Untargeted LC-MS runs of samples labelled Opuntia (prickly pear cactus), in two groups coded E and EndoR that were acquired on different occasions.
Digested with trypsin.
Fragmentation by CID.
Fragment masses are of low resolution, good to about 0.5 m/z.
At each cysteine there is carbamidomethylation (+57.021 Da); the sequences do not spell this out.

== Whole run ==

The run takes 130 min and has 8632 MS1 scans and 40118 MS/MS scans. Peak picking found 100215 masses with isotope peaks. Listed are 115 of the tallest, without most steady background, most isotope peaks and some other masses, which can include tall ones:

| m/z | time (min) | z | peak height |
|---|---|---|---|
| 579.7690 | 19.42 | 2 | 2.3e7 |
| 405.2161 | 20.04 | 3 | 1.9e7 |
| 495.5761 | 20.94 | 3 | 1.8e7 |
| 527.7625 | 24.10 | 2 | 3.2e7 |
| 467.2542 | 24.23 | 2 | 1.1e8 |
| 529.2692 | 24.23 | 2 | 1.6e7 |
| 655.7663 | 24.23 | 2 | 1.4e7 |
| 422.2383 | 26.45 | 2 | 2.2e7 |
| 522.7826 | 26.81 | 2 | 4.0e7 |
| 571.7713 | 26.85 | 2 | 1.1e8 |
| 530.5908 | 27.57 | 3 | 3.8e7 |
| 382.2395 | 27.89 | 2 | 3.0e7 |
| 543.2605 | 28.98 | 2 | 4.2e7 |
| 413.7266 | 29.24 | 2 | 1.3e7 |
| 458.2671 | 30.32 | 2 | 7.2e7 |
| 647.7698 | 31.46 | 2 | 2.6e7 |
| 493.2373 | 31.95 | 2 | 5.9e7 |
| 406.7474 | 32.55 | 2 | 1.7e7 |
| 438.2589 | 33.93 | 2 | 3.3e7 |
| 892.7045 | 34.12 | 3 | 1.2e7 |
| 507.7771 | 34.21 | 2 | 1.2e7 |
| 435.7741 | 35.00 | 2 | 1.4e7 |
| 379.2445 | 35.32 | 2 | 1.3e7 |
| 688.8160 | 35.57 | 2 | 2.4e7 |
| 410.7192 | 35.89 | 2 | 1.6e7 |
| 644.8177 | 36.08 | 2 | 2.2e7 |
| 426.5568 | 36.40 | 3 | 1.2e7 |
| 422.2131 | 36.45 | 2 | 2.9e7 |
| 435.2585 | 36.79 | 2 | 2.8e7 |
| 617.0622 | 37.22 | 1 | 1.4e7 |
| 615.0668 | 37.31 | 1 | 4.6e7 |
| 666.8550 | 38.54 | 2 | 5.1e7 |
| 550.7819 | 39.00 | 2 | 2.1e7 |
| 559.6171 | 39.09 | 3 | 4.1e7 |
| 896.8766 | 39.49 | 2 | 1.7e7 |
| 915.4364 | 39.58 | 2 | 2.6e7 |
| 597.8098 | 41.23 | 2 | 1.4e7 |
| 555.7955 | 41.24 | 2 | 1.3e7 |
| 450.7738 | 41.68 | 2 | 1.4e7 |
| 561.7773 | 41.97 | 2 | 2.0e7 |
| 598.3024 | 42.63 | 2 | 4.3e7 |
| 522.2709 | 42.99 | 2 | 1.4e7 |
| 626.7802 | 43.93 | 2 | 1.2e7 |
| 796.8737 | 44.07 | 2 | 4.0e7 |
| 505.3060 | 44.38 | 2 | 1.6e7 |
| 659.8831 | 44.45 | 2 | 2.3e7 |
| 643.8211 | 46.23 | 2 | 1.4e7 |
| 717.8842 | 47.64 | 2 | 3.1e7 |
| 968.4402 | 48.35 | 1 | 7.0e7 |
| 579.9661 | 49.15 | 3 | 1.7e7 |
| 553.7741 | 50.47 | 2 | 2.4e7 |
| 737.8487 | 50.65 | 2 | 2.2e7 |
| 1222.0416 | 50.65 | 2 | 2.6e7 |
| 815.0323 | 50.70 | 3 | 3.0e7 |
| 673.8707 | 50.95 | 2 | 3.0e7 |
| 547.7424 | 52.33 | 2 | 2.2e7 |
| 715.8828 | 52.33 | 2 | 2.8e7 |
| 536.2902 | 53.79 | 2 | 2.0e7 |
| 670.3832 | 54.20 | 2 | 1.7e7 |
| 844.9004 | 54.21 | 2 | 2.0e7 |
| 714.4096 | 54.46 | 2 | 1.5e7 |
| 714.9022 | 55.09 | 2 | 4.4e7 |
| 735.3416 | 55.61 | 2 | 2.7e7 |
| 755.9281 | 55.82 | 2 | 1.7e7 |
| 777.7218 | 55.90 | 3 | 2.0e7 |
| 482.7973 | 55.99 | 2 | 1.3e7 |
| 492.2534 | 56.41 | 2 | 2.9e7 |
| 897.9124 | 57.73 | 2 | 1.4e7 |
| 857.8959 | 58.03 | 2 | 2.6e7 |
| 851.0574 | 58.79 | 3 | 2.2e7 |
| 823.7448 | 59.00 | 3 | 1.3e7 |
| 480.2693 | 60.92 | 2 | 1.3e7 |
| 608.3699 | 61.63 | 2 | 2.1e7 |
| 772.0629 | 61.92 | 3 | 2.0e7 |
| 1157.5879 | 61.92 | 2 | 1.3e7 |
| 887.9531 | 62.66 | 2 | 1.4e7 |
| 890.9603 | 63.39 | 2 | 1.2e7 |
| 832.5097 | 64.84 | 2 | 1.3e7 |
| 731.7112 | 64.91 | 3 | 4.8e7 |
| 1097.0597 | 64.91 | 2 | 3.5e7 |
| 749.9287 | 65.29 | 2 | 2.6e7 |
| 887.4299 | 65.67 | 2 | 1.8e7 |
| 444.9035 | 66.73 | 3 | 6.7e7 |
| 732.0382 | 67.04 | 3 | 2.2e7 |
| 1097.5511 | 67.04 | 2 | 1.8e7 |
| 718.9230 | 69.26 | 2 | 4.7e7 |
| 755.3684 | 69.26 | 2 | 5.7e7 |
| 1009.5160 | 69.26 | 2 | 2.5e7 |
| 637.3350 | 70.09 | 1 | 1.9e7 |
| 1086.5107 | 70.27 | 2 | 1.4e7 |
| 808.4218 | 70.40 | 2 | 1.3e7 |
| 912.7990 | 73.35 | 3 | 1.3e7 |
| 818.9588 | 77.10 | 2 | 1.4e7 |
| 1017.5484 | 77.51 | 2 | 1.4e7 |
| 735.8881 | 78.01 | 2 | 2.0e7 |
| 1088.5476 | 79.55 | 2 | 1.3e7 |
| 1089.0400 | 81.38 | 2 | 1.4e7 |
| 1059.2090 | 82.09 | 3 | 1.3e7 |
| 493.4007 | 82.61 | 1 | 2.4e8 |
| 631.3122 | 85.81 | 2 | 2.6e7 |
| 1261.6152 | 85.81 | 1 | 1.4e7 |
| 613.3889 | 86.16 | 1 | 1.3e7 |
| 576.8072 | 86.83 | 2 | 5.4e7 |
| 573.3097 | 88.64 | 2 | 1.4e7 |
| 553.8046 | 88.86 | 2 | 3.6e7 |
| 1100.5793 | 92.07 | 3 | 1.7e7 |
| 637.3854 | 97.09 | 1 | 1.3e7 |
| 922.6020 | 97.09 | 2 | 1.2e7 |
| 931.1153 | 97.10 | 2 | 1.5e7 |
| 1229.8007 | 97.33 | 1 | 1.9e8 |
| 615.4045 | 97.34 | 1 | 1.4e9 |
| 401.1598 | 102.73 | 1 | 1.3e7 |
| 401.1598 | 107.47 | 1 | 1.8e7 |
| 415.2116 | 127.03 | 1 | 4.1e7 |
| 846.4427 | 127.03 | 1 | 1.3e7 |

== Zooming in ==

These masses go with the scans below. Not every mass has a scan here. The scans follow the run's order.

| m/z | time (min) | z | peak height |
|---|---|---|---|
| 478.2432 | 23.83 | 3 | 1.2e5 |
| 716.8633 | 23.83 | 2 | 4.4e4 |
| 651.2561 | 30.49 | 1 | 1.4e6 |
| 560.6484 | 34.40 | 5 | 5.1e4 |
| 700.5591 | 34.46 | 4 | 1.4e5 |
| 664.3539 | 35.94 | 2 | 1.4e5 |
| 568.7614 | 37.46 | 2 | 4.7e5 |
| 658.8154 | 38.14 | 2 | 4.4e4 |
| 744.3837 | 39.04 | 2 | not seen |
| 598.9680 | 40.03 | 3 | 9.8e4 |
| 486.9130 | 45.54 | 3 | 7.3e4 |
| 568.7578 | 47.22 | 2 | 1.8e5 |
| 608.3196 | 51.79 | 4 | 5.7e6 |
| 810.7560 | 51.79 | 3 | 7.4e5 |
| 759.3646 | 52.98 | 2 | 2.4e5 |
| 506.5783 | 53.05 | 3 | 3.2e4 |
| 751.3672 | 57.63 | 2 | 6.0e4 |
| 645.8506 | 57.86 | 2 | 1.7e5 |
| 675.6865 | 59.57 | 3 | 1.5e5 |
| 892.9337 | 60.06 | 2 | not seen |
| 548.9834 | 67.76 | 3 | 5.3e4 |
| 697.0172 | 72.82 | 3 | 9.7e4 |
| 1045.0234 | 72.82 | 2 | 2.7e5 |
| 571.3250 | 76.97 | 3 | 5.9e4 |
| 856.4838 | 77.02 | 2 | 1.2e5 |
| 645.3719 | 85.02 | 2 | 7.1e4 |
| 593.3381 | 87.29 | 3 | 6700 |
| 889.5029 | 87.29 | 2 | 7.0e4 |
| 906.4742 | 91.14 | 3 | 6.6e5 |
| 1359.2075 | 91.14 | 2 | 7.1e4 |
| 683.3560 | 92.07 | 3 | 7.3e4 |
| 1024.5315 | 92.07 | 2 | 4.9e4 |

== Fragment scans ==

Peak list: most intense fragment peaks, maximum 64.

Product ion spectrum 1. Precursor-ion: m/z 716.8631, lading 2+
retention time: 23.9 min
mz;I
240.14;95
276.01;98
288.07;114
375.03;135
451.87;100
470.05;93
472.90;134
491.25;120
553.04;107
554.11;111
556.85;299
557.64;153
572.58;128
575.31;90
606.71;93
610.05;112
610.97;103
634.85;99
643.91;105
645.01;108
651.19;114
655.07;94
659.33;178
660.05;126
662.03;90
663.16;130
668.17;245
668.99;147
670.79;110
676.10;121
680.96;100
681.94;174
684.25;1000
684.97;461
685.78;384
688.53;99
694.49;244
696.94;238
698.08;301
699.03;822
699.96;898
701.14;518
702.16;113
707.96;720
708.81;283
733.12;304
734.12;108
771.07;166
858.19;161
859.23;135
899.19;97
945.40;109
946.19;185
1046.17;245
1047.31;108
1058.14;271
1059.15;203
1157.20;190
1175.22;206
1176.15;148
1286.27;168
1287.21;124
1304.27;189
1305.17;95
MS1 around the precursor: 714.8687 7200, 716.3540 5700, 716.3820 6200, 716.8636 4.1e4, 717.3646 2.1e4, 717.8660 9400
Labelled peaks: 375.03 = y3 +VEK; 699.96 = y6 +PID; 771.07 = y7 +A; 858.19 = y8 +S; 1046.17 = y10 +TS; 1175.22 = y11 +E; 1304.27 = y12 +E; 662.03 = b6; 733.12 = b7 +A; 1058.14 = b10 +PID; 1157.20 = b11 +V; 1286.27 = b12 +E; 556.85 = b5-H2O; 645.01 = b6-NH3; 472.90 = y4-NH3 or y9++; 707.96 = prec-H2O++; 701.14 = y6 isotope; 734.12 = b7 isotope; 1047.31 = y10 isotope; 1059.15 = b10 isotope; 1176.15 = y11 isotope; 1287.21 = b12 isotope; 1305.17 = y12 isotope
Proposed sequence: KEETSSAPIDVEK - confident

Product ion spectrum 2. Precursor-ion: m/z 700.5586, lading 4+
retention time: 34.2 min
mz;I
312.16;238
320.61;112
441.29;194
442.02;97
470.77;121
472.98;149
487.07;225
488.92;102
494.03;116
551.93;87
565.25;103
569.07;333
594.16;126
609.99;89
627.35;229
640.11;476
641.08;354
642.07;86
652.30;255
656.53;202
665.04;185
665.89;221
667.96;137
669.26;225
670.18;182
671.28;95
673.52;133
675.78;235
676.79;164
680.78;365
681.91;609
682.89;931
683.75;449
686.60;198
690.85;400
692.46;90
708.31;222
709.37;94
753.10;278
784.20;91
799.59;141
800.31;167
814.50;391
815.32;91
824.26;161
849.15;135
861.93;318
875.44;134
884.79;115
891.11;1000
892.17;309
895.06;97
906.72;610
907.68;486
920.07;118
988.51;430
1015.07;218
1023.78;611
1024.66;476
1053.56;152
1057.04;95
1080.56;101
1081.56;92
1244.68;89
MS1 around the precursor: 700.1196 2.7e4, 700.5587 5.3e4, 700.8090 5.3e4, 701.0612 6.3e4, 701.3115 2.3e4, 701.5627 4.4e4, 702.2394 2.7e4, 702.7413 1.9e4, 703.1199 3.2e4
Labelled peaks: 312.16 = y2 +HR; 441.29 = y3 +E; 569.07 = y4 +Q; 640.11 = y5 +A; 320.61 = y5++; 753.10 = y6 +L; 824.26 = y7 +A; 708.31 = y12++; 814.50 = y14++ +PD; 627.35 = y16+++ +DH; 1053.56 = y18++ +PE; 861.93 = y22+++; 891.11 = y23+++ +S; 565.25 = b5; 920.07 = b8 +EPE; 849.15 = b15++; 906.72 = b16++ +D; 988.51 = b17++ +Y; 1023.78 = b18++ +A; 682.89 = b18+++; 1080.56 = b19++ +L; 1244.68 = b22++ +AQE
Proposed sequence: KSGEYEPEDHPDPDTDYALAQEHR - confident

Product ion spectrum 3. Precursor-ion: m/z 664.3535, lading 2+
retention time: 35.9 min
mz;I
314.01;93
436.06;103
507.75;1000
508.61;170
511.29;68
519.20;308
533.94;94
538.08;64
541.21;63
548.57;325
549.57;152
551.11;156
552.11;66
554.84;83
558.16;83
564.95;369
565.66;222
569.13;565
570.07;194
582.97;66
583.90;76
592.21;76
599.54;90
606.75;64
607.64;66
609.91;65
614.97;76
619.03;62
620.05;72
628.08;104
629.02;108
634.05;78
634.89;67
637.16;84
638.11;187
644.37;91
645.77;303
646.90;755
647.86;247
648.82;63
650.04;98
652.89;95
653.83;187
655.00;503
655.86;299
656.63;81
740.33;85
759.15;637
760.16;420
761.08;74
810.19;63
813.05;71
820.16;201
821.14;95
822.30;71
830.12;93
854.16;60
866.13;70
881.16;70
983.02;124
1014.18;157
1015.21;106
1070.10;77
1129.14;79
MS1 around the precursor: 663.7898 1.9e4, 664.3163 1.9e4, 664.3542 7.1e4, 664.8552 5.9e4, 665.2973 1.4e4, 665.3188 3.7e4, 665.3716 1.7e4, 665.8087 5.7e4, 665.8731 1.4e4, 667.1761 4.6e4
Labelled peaks: 564.95 = y4; 759.15 = y6 +PP; 830.12 = y7 +A; 1014.18 = y9 +PS; 507.75 = y9++; 314.01 = b3 +VVD; 569.13 = b6 +PSA; 551.11 = b6-H2O; 655.00 = prec-H2O++; 552.11 = b6-H2O isotope; 570.07 = b6 isotope; 1015.21 = y9 isotope
Proposed sequence: VVDPSAPPVQYR - confident

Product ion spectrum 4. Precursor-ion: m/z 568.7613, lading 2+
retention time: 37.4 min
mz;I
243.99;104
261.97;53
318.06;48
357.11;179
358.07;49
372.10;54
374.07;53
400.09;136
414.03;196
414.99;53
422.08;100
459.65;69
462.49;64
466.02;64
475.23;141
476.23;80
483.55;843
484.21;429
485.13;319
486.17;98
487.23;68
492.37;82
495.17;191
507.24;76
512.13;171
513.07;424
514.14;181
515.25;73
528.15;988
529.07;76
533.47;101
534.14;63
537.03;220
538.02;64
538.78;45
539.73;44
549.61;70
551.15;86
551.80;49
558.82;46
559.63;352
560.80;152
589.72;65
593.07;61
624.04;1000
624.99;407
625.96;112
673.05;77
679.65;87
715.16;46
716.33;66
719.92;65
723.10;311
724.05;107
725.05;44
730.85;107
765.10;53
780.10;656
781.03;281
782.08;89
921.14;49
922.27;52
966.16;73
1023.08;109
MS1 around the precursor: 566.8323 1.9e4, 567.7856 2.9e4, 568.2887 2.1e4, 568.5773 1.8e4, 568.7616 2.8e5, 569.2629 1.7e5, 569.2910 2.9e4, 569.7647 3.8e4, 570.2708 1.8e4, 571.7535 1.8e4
Labelled peaks: 261.97 = y2 +SR; 422.08 = y3 +C; 537.03 = y4 +D; 624.04 = y5 +S; 723.10 = y6 +V; 780.10 = y7 +G; 966.16 = y8 +W; 483.55 = y8++; 512.13 = y9++ +G; 357.11 = b3 +IGW; 414.03 = b4 +G; 513.07 = b5 +V; 715.16 = b7 +SD; 243.99 = y2-H2O; 495.17 = b5-H2O; 559.63 = prec-H2O++; 358.07 = b3 isotope; 414.99 = b4 isotope; 514.14 = b5 isotope; 538.02 = y4 isotope; 624.99 = y5 isotope; 724.05 = y6 isotope; 781.03 = y7 isotope
Proposed sequence: IGWGVSDCSR - confident

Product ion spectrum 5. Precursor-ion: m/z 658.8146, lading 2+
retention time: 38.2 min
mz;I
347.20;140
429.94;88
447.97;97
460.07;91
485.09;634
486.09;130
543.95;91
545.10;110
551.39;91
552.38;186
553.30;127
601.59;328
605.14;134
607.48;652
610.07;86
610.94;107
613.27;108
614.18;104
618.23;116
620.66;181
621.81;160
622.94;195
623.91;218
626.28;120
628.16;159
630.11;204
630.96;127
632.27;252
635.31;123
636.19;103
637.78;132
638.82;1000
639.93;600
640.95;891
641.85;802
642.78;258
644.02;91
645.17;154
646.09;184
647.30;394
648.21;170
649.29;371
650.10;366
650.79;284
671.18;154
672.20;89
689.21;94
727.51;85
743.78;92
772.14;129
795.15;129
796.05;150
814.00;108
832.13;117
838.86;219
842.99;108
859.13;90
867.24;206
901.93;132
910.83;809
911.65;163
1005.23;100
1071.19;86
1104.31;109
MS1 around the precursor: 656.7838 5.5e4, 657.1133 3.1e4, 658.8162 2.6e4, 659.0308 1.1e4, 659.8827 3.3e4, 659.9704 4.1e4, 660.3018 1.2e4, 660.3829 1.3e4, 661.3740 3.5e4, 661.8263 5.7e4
Labelled peaks: 618.23 = y6; 689.21 = y7 +A; 628.16 = b6
Proposed sequence: EREGVGAEDAGAR - tentative

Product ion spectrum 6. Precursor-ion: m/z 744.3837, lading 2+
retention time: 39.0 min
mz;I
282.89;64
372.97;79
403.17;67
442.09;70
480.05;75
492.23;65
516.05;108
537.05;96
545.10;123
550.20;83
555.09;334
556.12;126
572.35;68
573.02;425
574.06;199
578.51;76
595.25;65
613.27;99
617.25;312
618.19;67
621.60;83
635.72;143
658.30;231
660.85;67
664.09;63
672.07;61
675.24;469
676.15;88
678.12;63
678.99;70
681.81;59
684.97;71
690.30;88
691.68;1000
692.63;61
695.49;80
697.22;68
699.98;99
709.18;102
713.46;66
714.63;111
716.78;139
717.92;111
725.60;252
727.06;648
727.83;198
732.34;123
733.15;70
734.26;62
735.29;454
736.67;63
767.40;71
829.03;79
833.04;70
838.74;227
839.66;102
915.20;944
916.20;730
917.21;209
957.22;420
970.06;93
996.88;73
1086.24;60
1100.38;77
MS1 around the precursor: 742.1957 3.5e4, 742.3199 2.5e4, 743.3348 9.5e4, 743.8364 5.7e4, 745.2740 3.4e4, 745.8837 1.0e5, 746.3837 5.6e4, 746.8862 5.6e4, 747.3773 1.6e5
Labelled peaks: no assignments
Proposed sequence: none found

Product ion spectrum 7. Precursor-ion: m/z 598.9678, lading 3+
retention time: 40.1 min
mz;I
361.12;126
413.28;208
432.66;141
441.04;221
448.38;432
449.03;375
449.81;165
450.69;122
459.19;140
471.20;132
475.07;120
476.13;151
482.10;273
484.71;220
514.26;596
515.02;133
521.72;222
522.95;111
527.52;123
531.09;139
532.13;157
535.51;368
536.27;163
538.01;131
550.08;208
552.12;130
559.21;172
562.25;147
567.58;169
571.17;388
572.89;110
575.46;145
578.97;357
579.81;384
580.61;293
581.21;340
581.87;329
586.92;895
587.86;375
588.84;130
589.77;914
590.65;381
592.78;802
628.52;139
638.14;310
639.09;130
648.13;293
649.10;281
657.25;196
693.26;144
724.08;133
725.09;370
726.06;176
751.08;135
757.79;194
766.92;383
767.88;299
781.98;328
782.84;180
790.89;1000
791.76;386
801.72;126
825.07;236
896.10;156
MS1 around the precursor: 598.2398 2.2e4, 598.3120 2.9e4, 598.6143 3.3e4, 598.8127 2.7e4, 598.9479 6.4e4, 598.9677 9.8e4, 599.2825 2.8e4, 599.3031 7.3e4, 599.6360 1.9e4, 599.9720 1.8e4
Labelled peaks: 482.10 = y4; 581.21 = y5 +V; 638.14 = y6 +G; 790.89 = y14++; 449.03 = b4; 562.25 = b5 +L; 471.20 = b8++ +YTD; 578.97 = b10++ +ES; 657.25 = b12++ +GV; 535.51 = y10++ or b9++; 725.09 = y7 or b6; 592.78 = prec-H2O+++; 639.09 = y6 isotope
Proposed sequence: ITPHLYTDESGVATYK - confident

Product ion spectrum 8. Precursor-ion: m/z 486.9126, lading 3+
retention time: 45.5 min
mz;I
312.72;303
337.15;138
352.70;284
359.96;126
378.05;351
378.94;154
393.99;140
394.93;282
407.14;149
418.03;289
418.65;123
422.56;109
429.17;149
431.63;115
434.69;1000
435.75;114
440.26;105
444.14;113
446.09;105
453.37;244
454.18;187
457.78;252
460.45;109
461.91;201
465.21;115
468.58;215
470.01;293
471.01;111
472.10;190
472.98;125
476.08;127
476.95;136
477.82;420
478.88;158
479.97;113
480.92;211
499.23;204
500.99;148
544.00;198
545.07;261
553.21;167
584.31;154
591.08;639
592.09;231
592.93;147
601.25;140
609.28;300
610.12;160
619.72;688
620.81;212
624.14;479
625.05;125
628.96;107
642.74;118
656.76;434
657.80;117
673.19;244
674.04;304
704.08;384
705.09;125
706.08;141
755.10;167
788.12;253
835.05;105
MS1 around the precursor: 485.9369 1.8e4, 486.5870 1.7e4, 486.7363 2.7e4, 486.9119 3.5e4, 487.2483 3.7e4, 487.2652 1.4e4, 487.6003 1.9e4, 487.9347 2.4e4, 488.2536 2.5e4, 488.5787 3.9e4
Labelled peaks: 461.91 = y4; 591.08 = y5 +E; 704.08 = y6 +I; 352.70 = y6++; 418.03 = y7++ +M; 553.21 = b5; 624.14 = b6 +A; 312.72 = b6++; 755.10 = b7 +M; 378.05 = b7++; 434.69 = b8++ +I; 499.23 = b9++ +E; 656.76 = b12++ +DAE; 592.09 = y5 isotope; 625.05 = b6 isotope; 705.09 = y6 isotope
Proposed sequence: DRPALAMIEDAEK - confident

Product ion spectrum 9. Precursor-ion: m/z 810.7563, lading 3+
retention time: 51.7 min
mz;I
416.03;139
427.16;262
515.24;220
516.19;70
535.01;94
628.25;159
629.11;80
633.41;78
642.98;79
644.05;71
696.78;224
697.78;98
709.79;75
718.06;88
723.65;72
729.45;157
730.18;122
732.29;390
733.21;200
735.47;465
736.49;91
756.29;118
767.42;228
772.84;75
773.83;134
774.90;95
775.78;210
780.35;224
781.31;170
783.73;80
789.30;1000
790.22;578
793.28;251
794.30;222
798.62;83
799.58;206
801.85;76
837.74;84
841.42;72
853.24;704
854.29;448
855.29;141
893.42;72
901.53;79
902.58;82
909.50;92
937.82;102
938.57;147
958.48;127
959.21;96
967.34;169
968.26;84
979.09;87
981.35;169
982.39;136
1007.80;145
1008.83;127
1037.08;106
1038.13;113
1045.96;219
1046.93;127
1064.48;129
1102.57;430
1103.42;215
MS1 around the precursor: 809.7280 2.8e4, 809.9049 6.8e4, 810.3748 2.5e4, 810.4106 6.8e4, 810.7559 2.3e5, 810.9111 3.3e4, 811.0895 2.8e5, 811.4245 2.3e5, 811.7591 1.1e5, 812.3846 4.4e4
Labelled peaks: 416.03 = y4; 515.24 = y5 +V; 628.25 = y6 +L; 756.29 = y7 +Q; 853.24 = y8 +P; 967.34 = y9 +N; 709.79 = y13++; 767.42 = y14++ +D; 841.42 = y15++ +F; 909.50 = y16++ +H; 937.82 = y17++ +G; 981.35 = y18++ +S; 1045.96 = y19++ +E; 1102.57 = y20++ +L; 735.47 = y20+++; 696.78 = b12++; 732.29 = b13++ +A; 789.30 = b14++ +N; 837.74 = b15++ +P; 958.48 = b17++ +QL; 1007.80 = b18++ +V; 1064.48 = b19++ +I; 516.19 = y5 isotope; 629.11 = y6 isotope; 854.29 = y8 isotope; 968.26 = y9 isotope
Proposed sequence: ILLESGHFDHDQANPQLVIAGR - confident

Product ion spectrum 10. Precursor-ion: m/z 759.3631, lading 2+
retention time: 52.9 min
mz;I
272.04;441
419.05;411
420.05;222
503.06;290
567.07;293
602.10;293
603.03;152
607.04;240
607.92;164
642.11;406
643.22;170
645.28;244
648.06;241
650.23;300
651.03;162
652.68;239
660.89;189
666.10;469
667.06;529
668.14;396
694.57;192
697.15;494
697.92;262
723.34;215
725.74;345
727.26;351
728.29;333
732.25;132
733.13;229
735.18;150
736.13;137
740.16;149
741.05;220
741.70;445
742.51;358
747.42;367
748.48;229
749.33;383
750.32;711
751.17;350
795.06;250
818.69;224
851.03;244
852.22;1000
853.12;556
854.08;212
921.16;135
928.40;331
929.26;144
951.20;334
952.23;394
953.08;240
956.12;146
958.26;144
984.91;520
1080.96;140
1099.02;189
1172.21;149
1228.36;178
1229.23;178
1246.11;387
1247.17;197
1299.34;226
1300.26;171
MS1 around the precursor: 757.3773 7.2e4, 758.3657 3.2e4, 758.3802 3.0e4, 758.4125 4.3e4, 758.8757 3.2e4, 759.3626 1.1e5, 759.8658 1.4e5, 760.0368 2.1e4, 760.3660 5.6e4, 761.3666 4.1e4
Labelled peaks: 272.04 = y2 +PR; 419.05 = y3 +F; 667.06 = y5 +TF; 852.22 = y7 +GQ; 951.20 = y8 +V; 1299.34 = y12; 567.07 = b6; 666.10 = b7 +V; 952.23 = b10 +GQT; 648.06 = b7-H2O; 650.23 = y12++ or y5-NH3; 1228.36 = y11 or b12-H2O; 750.32 = prec-H2O++; 853.12 = y7 isotope; 953.08 = b10 isotope; 1300.26 = y12 isotope
Proposed sequence: AM[+15.9949]AGGYVGQTFFPR - confident

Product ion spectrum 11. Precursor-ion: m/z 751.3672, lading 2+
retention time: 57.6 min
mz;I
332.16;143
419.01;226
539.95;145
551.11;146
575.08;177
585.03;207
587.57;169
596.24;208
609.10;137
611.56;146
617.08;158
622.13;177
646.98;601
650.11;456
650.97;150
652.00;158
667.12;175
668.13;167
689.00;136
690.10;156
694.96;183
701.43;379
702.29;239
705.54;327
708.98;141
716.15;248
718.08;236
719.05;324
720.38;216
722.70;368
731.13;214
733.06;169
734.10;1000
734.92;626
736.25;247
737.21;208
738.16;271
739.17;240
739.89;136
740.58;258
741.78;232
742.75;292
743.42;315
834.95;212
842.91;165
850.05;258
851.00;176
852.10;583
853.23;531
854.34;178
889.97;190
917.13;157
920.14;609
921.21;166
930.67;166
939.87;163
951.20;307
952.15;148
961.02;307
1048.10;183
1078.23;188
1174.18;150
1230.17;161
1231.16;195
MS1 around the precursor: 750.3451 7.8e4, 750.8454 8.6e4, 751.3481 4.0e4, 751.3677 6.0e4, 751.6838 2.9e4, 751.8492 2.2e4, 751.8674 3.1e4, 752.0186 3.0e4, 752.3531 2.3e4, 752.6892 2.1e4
Against scan 10, this peptide measures about 15.99 Da lighter. The peaks in common include that scan's y3, y5, y7 and y8. Shifted by that mass: scan 10's b6 to 551.11.
Labelled peaks: 419.01 = y3 +FPR; 667.12 = y5 +TF; 852.10 = y7 +GQ; 951.20 = y8 +V; 551.11 = b6; 1230.17 = b12; 689.00 = b8-H2O; 650.11 = b7 or y12++; 952.15 = y8 isotope
Proposed sequence: AMAGGYVGQTFFPR - fairly confident

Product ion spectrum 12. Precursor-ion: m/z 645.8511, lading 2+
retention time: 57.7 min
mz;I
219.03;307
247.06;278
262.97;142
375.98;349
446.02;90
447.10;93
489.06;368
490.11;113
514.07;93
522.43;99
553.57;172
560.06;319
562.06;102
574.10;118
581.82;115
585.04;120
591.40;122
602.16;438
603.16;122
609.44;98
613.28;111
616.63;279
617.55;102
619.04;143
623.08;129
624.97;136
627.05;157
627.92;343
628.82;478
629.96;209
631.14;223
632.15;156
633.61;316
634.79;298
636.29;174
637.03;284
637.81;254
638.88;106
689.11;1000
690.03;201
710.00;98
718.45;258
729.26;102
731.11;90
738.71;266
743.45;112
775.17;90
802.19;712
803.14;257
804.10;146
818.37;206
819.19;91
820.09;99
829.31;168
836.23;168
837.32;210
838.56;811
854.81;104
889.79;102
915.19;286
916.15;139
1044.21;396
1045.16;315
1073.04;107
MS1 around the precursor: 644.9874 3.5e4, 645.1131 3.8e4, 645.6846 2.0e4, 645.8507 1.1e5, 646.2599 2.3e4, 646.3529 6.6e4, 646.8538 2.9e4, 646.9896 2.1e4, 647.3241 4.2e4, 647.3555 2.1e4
Labelled peaks: 446.02 = y4; 560.06 = y5 +N; 689.11 = y6 +E; 802.19 = y7 +L; 915.19 = y8 +I; 1044.21 = y9 +E; 247.06 = b2 +FV; 375.98 = b3 +E; 489.06 = b4 +I; 602.16 = b5 +L; 731.11 = b6 +E; 219.03 = a2; 490.11 = b4 isotope; 603.16 = b5 isotope; 690.03 = y6 isotope; 803.14 = y7 isotope; 916.15 = y8 isotope; 1045.16 = y9 isotope
Proposed sequence: FVEILENDLAK - leaning; else FVELIENDLAK - doubtful
These differ only by I and L, which have the same mass.

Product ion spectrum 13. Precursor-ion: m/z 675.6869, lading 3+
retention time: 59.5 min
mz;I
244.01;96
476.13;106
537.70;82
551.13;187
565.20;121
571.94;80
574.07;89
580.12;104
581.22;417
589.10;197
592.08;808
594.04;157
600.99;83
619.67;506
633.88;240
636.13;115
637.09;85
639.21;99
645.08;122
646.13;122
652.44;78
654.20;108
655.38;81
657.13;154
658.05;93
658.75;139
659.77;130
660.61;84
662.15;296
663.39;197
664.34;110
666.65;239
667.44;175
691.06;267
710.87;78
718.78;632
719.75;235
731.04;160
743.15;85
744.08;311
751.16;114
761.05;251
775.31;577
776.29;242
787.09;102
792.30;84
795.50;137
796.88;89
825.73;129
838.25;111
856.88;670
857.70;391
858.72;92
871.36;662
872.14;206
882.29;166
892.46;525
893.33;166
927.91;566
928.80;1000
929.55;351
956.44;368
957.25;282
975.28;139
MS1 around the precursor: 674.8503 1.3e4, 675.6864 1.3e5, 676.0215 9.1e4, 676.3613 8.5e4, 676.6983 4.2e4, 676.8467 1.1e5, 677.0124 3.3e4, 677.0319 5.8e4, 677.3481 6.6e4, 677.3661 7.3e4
Labelled peaks: 838.25 = y8; 633.88 = y11++ +HQY; 718.78 = y13++ +GL; 775.31 = y14++ +L; 856.88 = y15++ +Y; 571.94 = y15+++; 892.46 = y16++ +A; 927.91 = y17++ +A; 956.44 = y18++ +G; 476.13 = b5; 731.04 = b14++; 565.20 = y5 or y10++
Proposed sequence: LGAAYLGLHQYSDAIAAYK - confident

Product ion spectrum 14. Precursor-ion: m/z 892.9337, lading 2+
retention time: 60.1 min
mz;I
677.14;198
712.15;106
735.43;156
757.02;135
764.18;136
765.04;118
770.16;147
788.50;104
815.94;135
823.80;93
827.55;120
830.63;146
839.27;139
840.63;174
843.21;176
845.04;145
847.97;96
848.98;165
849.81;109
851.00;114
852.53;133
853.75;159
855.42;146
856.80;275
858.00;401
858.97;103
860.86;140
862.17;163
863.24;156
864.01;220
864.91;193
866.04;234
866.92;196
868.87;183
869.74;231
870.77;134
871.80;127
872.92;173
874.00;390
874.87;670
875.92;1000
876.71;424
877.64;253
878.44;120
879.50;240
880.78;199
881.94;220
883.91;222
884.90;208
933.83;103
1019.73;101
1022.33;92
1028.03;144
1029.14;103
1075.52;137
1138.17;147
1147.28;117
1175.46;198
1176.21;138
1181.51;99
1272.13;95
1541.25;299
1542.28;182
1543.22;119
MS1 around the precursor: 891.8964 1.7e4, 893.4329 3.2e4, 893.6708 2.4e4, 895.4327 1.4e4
Labelled peaks: 677.14 = y7; 764.18 = y8 +S; 1028.03 = y10 +YT; 1272.13 = y12 +IM; 757.02 = b7; 1541.25 = b15; 1147.28 = b11-H2O; 883.91 = prec-H2O++; 1029.14 = y10 isotope; 1542.28 = b15 isotope
Proposed sequence: NDIAVIMYTSGSTGMPK - fairly confident

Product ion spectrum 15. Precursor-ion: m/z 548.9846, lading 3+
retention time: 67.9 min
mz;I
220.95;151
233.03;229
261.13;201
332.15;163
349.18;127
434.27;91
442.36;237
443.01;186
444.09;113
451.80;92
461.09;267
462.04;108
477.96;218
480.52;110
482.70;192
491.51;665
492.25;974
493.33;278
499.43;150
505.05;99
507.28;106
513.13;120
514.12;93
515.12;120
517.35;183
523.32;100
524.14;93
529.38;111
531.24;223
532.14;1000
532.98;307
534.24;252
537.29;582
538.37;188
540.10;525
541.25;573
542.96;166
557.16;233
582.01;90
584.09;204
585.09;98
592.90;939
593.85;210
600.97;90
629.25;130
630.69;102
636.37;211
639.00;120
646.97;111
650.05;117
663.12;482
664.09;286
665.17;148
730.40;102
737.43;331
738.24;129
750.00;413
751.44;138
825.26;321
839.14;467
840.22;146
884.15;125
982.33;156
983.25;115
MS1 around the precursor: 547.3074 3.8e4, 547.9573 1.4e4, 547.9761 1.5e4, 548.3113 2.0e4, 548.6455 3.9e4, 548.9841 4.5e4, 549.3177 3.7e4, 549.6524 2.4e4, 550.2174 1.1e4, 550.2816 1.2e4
Labelled peaks: 261.13 = y2 +NK; 461.09 = y4 +SI; 532.14 = y5 +A; 663.12 = y6 +M; 332.15 = y6++; 531.24 = y10++; 349.18 = b6++; 442.36 = b8++ +DA; 982.33 = b9 +V; 492.25 = b9++; 557.16 = b10++ +M; 592.90 = b11++ +A; 636.37 = b12++ +S; 750.00 = b14++ +IN; 515.12 = y5-NH3; 542.96 = prec-H2O+++; 462.04 = y4 isotope; 532.98 = y5 isotope; 983.25 = b9 isotope
Proposed sequence: KTQLIIDAVMASINK - confident

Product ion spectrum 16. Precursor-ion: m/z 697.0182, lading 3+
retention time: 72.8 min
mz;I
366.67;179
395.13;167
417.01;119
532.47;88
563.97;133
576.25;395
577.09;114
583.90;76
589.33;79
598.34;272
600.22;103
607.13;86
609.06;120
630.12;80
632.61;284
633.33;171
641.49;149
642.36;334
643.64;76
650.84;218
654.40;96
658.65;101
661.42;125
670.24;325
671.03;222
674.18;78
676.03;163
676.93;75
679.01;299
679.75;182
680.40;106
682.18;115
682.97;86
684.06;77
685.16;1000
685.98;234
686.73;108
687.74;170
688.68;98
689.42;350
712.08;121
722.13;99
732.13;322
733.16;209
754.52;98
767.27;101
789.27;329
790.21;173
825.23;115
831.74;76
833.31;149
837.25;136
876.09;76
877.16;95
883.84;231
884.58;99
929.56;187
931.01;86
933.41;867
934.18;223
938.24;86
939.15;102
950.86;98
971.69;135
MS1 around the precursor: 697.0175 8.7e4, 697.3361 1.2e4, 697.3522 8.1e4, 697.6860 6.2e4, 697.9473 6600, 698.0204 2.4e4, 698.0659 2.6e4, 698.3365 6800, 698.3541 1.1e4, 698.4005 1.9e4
Labelled peaks: 732.13 = y7; 789.27 = y8 +G; 576.25 = y12++; 689.42 = y14++ +LL; 650.84 = b13++; 837.25 = b17++; 929.56 = b19++ +NA; 670.24 = b14-H2O++; 790.21 = y8 isotope
Proposed sequence: TSYGFGVLLSSTSGPAFNAGR - confident

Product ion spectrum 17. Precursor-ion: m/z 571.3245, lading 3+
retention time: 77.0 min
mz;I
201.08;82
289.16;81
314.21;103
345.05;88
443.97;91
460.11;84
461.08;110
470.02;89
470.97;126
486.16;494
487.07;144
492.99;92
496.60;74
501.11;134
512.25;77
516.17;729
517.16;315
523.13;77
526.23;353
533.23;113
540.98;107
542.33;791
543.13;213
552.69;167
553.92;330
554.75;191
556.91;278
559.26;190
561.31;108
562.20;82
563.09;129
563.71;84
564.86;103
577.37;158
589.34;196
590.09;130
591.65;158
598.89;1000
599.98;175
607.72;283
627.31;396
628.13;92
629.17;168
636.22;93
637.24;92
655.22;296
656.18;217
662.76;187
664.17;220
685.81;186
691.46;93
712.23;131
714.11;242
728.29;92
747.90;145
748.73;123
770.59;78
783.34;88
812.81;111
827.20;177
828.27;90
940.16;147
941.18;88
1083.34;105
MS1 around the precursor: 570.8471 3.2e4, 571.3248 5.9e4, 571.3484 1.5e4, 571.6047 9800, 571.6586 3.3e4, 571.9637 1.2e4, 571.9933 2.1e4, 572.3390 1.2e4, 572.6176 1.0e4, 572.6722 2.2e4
Labelled peaks: 289.16 = y3 +AAK; 516.17 = y6 +GAV; 629.17 = y7 +L; 728.29 = y8 +V; 577.37 = y13++; 460.11 = b4; 559.26 = b5 +V; 492.99 = b10++; 1083.34 = b11 +V; 542.33 = b11++; 598.89 = b12++ +L; 662.76 = b14++ +GA; 712.23 = b15++ +V; 747.90 = b16++ +A; 655.22 = b6-NH3; 345.05 = a3; 627.31 = b13++ or y14++; 517.16 = y6 isotope
Proposed sequence: ENESVLLGAAVLGAVAAK - fairly confident

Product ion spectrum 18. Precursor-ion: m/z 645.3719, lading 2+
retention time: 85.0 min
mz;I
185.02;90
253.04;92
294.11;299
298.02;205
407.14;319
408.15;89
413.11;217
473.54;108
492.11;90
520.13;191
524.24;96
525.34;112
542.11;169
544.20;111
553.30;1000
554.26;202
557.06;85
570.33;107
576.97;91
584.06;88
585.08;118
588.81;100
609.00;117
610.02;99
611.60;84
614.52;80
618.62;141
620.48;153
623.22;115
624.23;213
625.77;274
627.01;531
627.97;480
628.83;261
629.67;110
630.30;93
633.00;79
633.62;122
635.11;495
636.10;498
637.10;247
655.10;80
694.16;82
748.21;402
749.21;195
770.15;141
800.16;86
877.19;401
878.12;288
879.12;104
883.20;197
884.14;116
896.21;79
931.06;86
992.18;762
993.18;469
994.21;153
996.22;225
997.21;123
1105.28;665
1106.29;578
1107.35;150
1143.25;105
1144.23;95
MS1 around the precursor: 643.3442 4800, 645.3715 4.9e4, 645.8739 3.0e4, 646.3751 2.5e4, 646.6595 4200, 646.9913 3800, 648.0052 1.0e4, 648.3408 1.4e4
Labelled peaks: 294.11 = y2 +FK; 407.14 = y3 +L; 520.13 = y4 +I; 635.11 = y5 +D; 748.21 = y6 +L; 877.19 = y7 +E; 992.18 = y8 +D; 1105.28 = y9 +L; 553.30 = y9++; 588.81 = y10++ +A; 185.02 = b2 +LA; 298.02 = b3 +L; 413.11 = b4 +D; 542.11 = b5 +E; 655.10 = b6 +L; 770.15 = b7 +D; 883.20 = b8 +I; 996.22 = b9 +L; 1143.25 = b10 +F; 636.10 = prec-H2O++; 408.15 = y3 isotope; 749.21 = y6 isotope; 878.12 = y7 isotope; 884.14 = b8 isotope; 993.18 = y8 isotope; 997.21 = b9 isotope; 1106.29 = y9 isotope; 1144.23 = b10 isotope
Proposed sequence: LALDELDILFK - confident

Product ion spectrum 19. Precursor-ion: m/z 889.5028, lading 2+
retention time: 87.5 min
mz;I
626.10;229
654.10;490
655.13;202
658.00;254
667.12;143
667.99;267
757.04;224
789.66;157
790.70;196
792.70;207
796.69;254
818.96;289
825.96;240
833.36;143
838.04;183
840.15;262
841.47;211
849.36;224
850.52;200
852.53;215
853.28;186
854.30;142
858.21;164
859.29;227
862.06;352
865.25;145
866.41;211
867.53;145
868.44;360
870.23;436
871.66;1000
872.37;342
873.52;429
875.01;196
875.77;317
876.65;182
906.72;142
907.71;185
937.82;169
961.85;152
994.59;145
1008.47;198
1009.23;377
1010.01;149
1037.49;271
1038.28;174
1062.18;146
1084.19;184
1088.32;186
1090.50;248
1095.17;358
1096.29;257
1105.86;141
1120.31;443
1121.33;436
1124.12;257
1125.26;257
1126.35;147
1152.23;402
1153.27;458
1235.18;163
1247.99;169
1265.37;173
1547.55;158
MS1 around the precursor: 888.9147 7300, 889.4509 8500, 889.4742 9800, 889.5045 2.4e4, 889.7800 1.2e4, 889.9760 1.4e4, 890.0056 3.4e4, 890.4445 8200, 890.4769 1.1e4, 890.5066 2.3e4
Labelled peaks: 654.10 = y6; 840.15 = y7 +W; 1095.17 = y10 +GPT; 1152.23 = y11 +G; 1265.37 = y12 +L; 626.10 = b6; 1124.12 = b11; 655.13 = y6 isotope; 1096.29 = y10 isotope
Proposed sequence: DAVNLLGGPTWPVLLGR - fairly confident

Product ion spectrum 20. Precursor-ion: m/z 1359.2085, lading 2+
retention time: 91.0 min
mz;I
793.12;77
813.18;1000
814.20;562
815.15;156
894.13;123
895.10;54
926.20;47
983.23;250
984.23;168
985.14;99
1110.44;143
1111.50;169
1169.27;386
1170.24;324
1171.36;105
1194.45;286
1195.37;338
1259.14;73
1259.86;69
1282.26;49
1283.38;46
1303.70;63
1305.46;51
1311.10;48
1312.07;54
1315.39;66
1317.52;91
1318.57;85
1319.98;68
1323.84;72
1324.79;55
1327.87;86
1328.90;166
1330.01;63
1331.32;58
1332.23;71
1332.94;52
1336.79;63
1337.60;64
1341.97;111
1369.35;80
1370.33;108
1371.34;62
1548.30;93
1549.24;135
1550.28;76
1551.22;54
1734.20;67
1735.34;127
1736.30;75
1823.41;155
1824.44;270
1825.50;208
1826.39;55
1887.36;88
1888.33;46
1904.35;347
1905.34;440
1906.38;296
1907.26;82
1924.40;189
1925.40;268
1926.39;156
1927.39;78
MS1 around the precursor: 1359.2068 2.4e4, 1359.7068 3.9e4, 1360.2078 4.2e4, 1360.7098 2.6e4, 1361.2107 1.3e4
Labelled peaks: 1824.44 = y16; 1925.40 = y17 +T; 1549.24 = b15; 1735.34 = b16 +W; 1905.34 = b18 +GI; 1887.36 = b18-H2O; 1550.28 = b15 isotope; 1736.30 = b16 isotope; 1825.50 = y16 isotope; 1888.33 = b18-H2O isotope; 1906.38 = b18 isotope; 1926.39 = y17 isotope
Proposed sequence: AEEPAPVVTPEEVSIWGIPLLADER - confident

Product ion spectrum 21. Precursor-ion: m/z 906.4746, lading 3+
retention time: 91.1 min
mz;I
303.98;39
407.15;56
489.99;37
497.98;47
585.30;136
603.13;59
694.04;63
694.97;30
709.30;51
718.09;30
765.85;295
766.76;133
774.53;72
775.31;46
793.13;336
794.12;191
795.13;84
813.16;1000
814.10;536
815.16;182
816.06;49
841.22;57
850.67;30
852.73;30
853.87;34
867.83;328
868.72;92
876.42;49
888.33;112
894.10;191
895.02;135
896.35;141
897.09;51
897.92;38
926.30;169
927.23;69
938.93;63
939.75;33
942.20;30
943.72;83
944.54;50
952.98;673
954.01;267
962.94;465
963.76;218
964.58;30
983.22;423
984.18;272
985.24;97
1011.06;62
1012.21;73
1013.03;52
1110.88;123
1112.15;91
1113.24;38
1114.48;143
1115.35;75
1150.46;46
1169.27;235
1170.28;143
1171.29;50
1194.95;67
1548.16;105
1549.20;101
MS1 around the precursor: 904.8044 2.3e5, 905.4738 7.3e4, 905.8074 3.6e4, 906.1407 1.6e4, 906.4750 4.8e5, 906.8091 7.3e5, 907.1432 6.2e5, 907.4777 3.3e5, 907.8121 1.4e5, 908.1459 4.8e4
Labelled peaks: 303.98 = y2 +ER; 489.99 = y4 +AD; 603.13 = y5 +L; 813.16 = y7 +PL; 407.15 = y7++; 926.30 = y8 +I; 983.22 = y9 +G; 1169.27 = y10 +W; 585.30 = y10++; 962.94 = y17++; 1012.21 = y18++ +V; 1110.88 = y20++ +PV; 497.98 = b5; 694.04 = b7 +PV; 793.13 = b8 +V; 894.10 = b9 +T; 718.09 = b14++; 774.53 = b15++ +I; 867.83 = b16++ +W; 896.35 = b17++ +G; 952.98 = b18++ +I; 1114.48 = b21++ +PLL; 765.85 = b15-H2O++; 943.72 = b18-H2O++; 694.97 = b7 isotope; 794.12 = b8 isotope; 814.10 = y7 isotope; 895.02 = b9 isotope; 927.23 = y8 isotope; 984.18 = y9 isotope; 1170.28 = y10 isotope
Proposed sequence: AEEPAPVVTPEEVSIWGIPLLADER - confident

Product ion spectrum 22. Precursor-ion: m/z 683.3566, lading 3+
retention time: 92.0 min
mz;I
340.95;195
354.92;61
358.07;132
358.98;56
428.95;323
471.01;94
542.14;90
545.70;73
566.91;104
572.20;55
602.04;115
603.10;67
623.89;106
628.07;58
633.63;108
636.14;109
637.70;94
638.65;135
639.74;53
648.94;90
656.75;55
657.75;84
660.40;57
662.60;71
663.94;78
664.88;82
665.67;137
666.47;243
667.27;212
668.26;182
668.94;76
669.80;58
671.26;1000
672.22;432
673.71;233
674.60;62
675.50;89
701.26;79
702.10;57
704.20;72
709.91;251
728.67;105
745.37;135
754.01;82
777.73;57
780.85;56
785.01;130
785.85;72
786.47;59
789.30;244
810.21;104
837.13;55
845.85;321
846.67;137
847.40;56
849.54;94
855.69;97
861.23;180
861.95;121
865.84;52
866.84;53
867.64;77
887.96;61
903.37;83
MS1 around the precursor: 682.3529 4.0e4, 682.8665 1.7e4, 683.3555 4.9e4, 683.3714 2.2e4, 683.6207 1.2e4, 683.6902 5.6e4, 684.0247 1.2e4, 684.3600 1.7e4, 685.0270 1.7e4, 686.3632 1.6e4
Labelled peaks: 358.07 = y3 +NPK; 471.01 = y4 +I; 542.14 = y5 +A; 671.26 = y6 +E; 810.21 = y15++; 866.84 = y16++ +L; 428.95 = b4; 638.65 = b12++; 754.01 = b14++ +TE; 789.30 = b15++ +A; 845.85 = b16++ +I; 672.22 = y6 isotope
Proposed sequence: SDLLGSLFNELSTEAINPK - leaning

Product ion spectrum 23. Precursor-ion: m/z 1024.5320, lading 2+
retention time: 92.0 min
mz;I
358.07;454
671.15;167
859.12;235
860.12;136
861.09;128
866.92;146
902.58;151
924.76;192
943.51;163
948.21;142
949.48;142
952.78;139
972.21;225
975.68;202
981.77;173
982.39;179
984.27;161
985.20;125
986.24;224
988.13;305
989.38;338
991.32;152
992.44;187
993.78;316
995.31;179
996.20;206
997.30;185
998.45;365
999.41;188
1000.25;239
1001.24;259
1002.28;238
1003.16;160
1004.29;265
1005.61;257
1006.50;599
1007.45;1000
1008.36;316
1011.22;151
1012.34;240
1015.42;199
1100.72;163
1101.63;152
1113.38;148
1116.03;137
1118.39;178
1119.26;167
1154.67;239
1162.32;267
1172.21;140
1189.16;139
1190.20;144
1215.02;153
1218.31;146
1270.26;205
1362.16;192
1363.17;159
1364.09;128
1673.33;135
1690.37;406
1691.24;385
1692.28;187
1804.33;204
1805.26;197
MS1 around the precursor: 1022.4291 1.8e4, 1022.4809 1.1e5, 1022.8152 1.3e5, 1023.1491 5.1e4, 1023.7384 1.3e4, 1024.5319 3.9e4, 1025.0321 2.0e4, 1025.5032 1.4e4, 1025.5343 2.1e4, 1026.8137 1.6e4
Labelled peaks: 358.07 = y3 +NPK; 671.15 = y6 +EAI; 859.12 = y8 +ST; 972.21 = y9 +L; 866.92 = y16++; 1189.16 = b11; 1690.37 = b16; 1172.21 = b11-NH3; 1015.42 = prec-H2O++; 860.12 = y8 isotope; 1691.24 = b16 isotope
Proposed sequence: SDLLGSLFNELSTEAINPK - tentative

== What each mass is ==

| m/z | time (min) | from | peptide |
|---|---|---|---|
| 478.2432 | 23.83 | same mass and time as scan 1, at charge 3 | KEETSSAPIDVEK |
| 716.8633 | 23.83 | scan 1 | KEETSSAPIDVEK |
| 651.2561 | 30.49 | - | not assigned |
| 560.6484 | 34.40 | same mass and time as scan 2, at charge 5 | KSGEYEPEDHPDPDTDYALAQEHR |
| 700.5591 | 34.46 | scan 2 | KSGEYEPEDHPDPDTDYALAQEHR |
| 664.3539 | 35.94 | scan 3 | VVDPSAPPVQYR |
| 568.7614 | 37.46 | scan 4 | IGWGVSDCSR |
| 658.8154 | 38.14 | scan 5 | EREGVGAEDAGAR (uncertain) |
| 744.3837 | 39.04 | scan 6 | not assigned |
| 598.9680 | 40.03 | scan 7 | ITPHLYTDESGVATYK |
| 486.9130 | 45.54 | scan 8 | DRPALAMIEDAEK |
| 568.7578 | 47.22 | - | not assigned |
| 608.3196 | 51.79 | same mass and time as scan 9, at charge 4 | ILLESGHFDHDQANPQLVIAGR |
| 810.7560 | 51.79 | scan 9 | ILLESGHFDHDQANPQLVIAGR |
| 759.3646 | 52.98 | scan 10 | AM[+15.9949]AGGYVGQTFFPR |
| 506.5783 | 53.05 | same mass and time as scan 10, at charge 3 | AM[+15.9949]AGGYVGQTFFPR |
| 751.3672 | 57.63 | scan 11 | AMAGGYVGQTFFPR |
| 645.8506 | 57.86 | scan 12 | FVEILENDLAK (I or L uncertain) |
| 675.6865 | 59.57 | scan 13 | LGAAYLGLHQYSDAIAAYK |
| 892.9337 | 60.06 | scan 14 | NDIAVIMYTSGSTGMPK |
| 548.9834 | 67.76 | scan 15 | KTQLIIDAVMASINK |
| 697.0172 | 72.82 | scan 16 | TSYGFGVLLSSTSGPAFNAGR |
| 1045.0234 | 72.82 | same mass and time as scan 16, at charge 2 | TSYGFGVLLSSTSGPAFNAGR |
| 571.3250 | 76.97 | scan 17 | ENESVLLGAAVLGAVAAK |
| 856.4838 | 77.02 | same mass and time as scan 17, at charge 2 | ENESVLLGAAVLGAVAAK |
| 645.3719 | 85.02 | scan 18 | LALDELDILFK |
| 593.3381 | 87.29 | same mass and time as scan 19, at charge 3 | DAVNLLGGPTWPVLLGR |
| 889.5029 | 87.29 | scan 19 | DAVNLLGGPTWPVLLGR |
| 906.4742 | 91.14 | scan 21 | AEEPAPVVTPEEVSIWGIPLLADER |
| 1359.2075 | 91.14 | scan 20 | AEEPAPVVTPEEVSIWGIPLLADER |
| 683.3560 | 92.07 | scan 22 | SDLLGSLFNELSTEAINPK (uncertain) |
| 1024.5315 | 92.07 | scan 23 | SDLLGSLFNELSTEAINPK (only a guess) |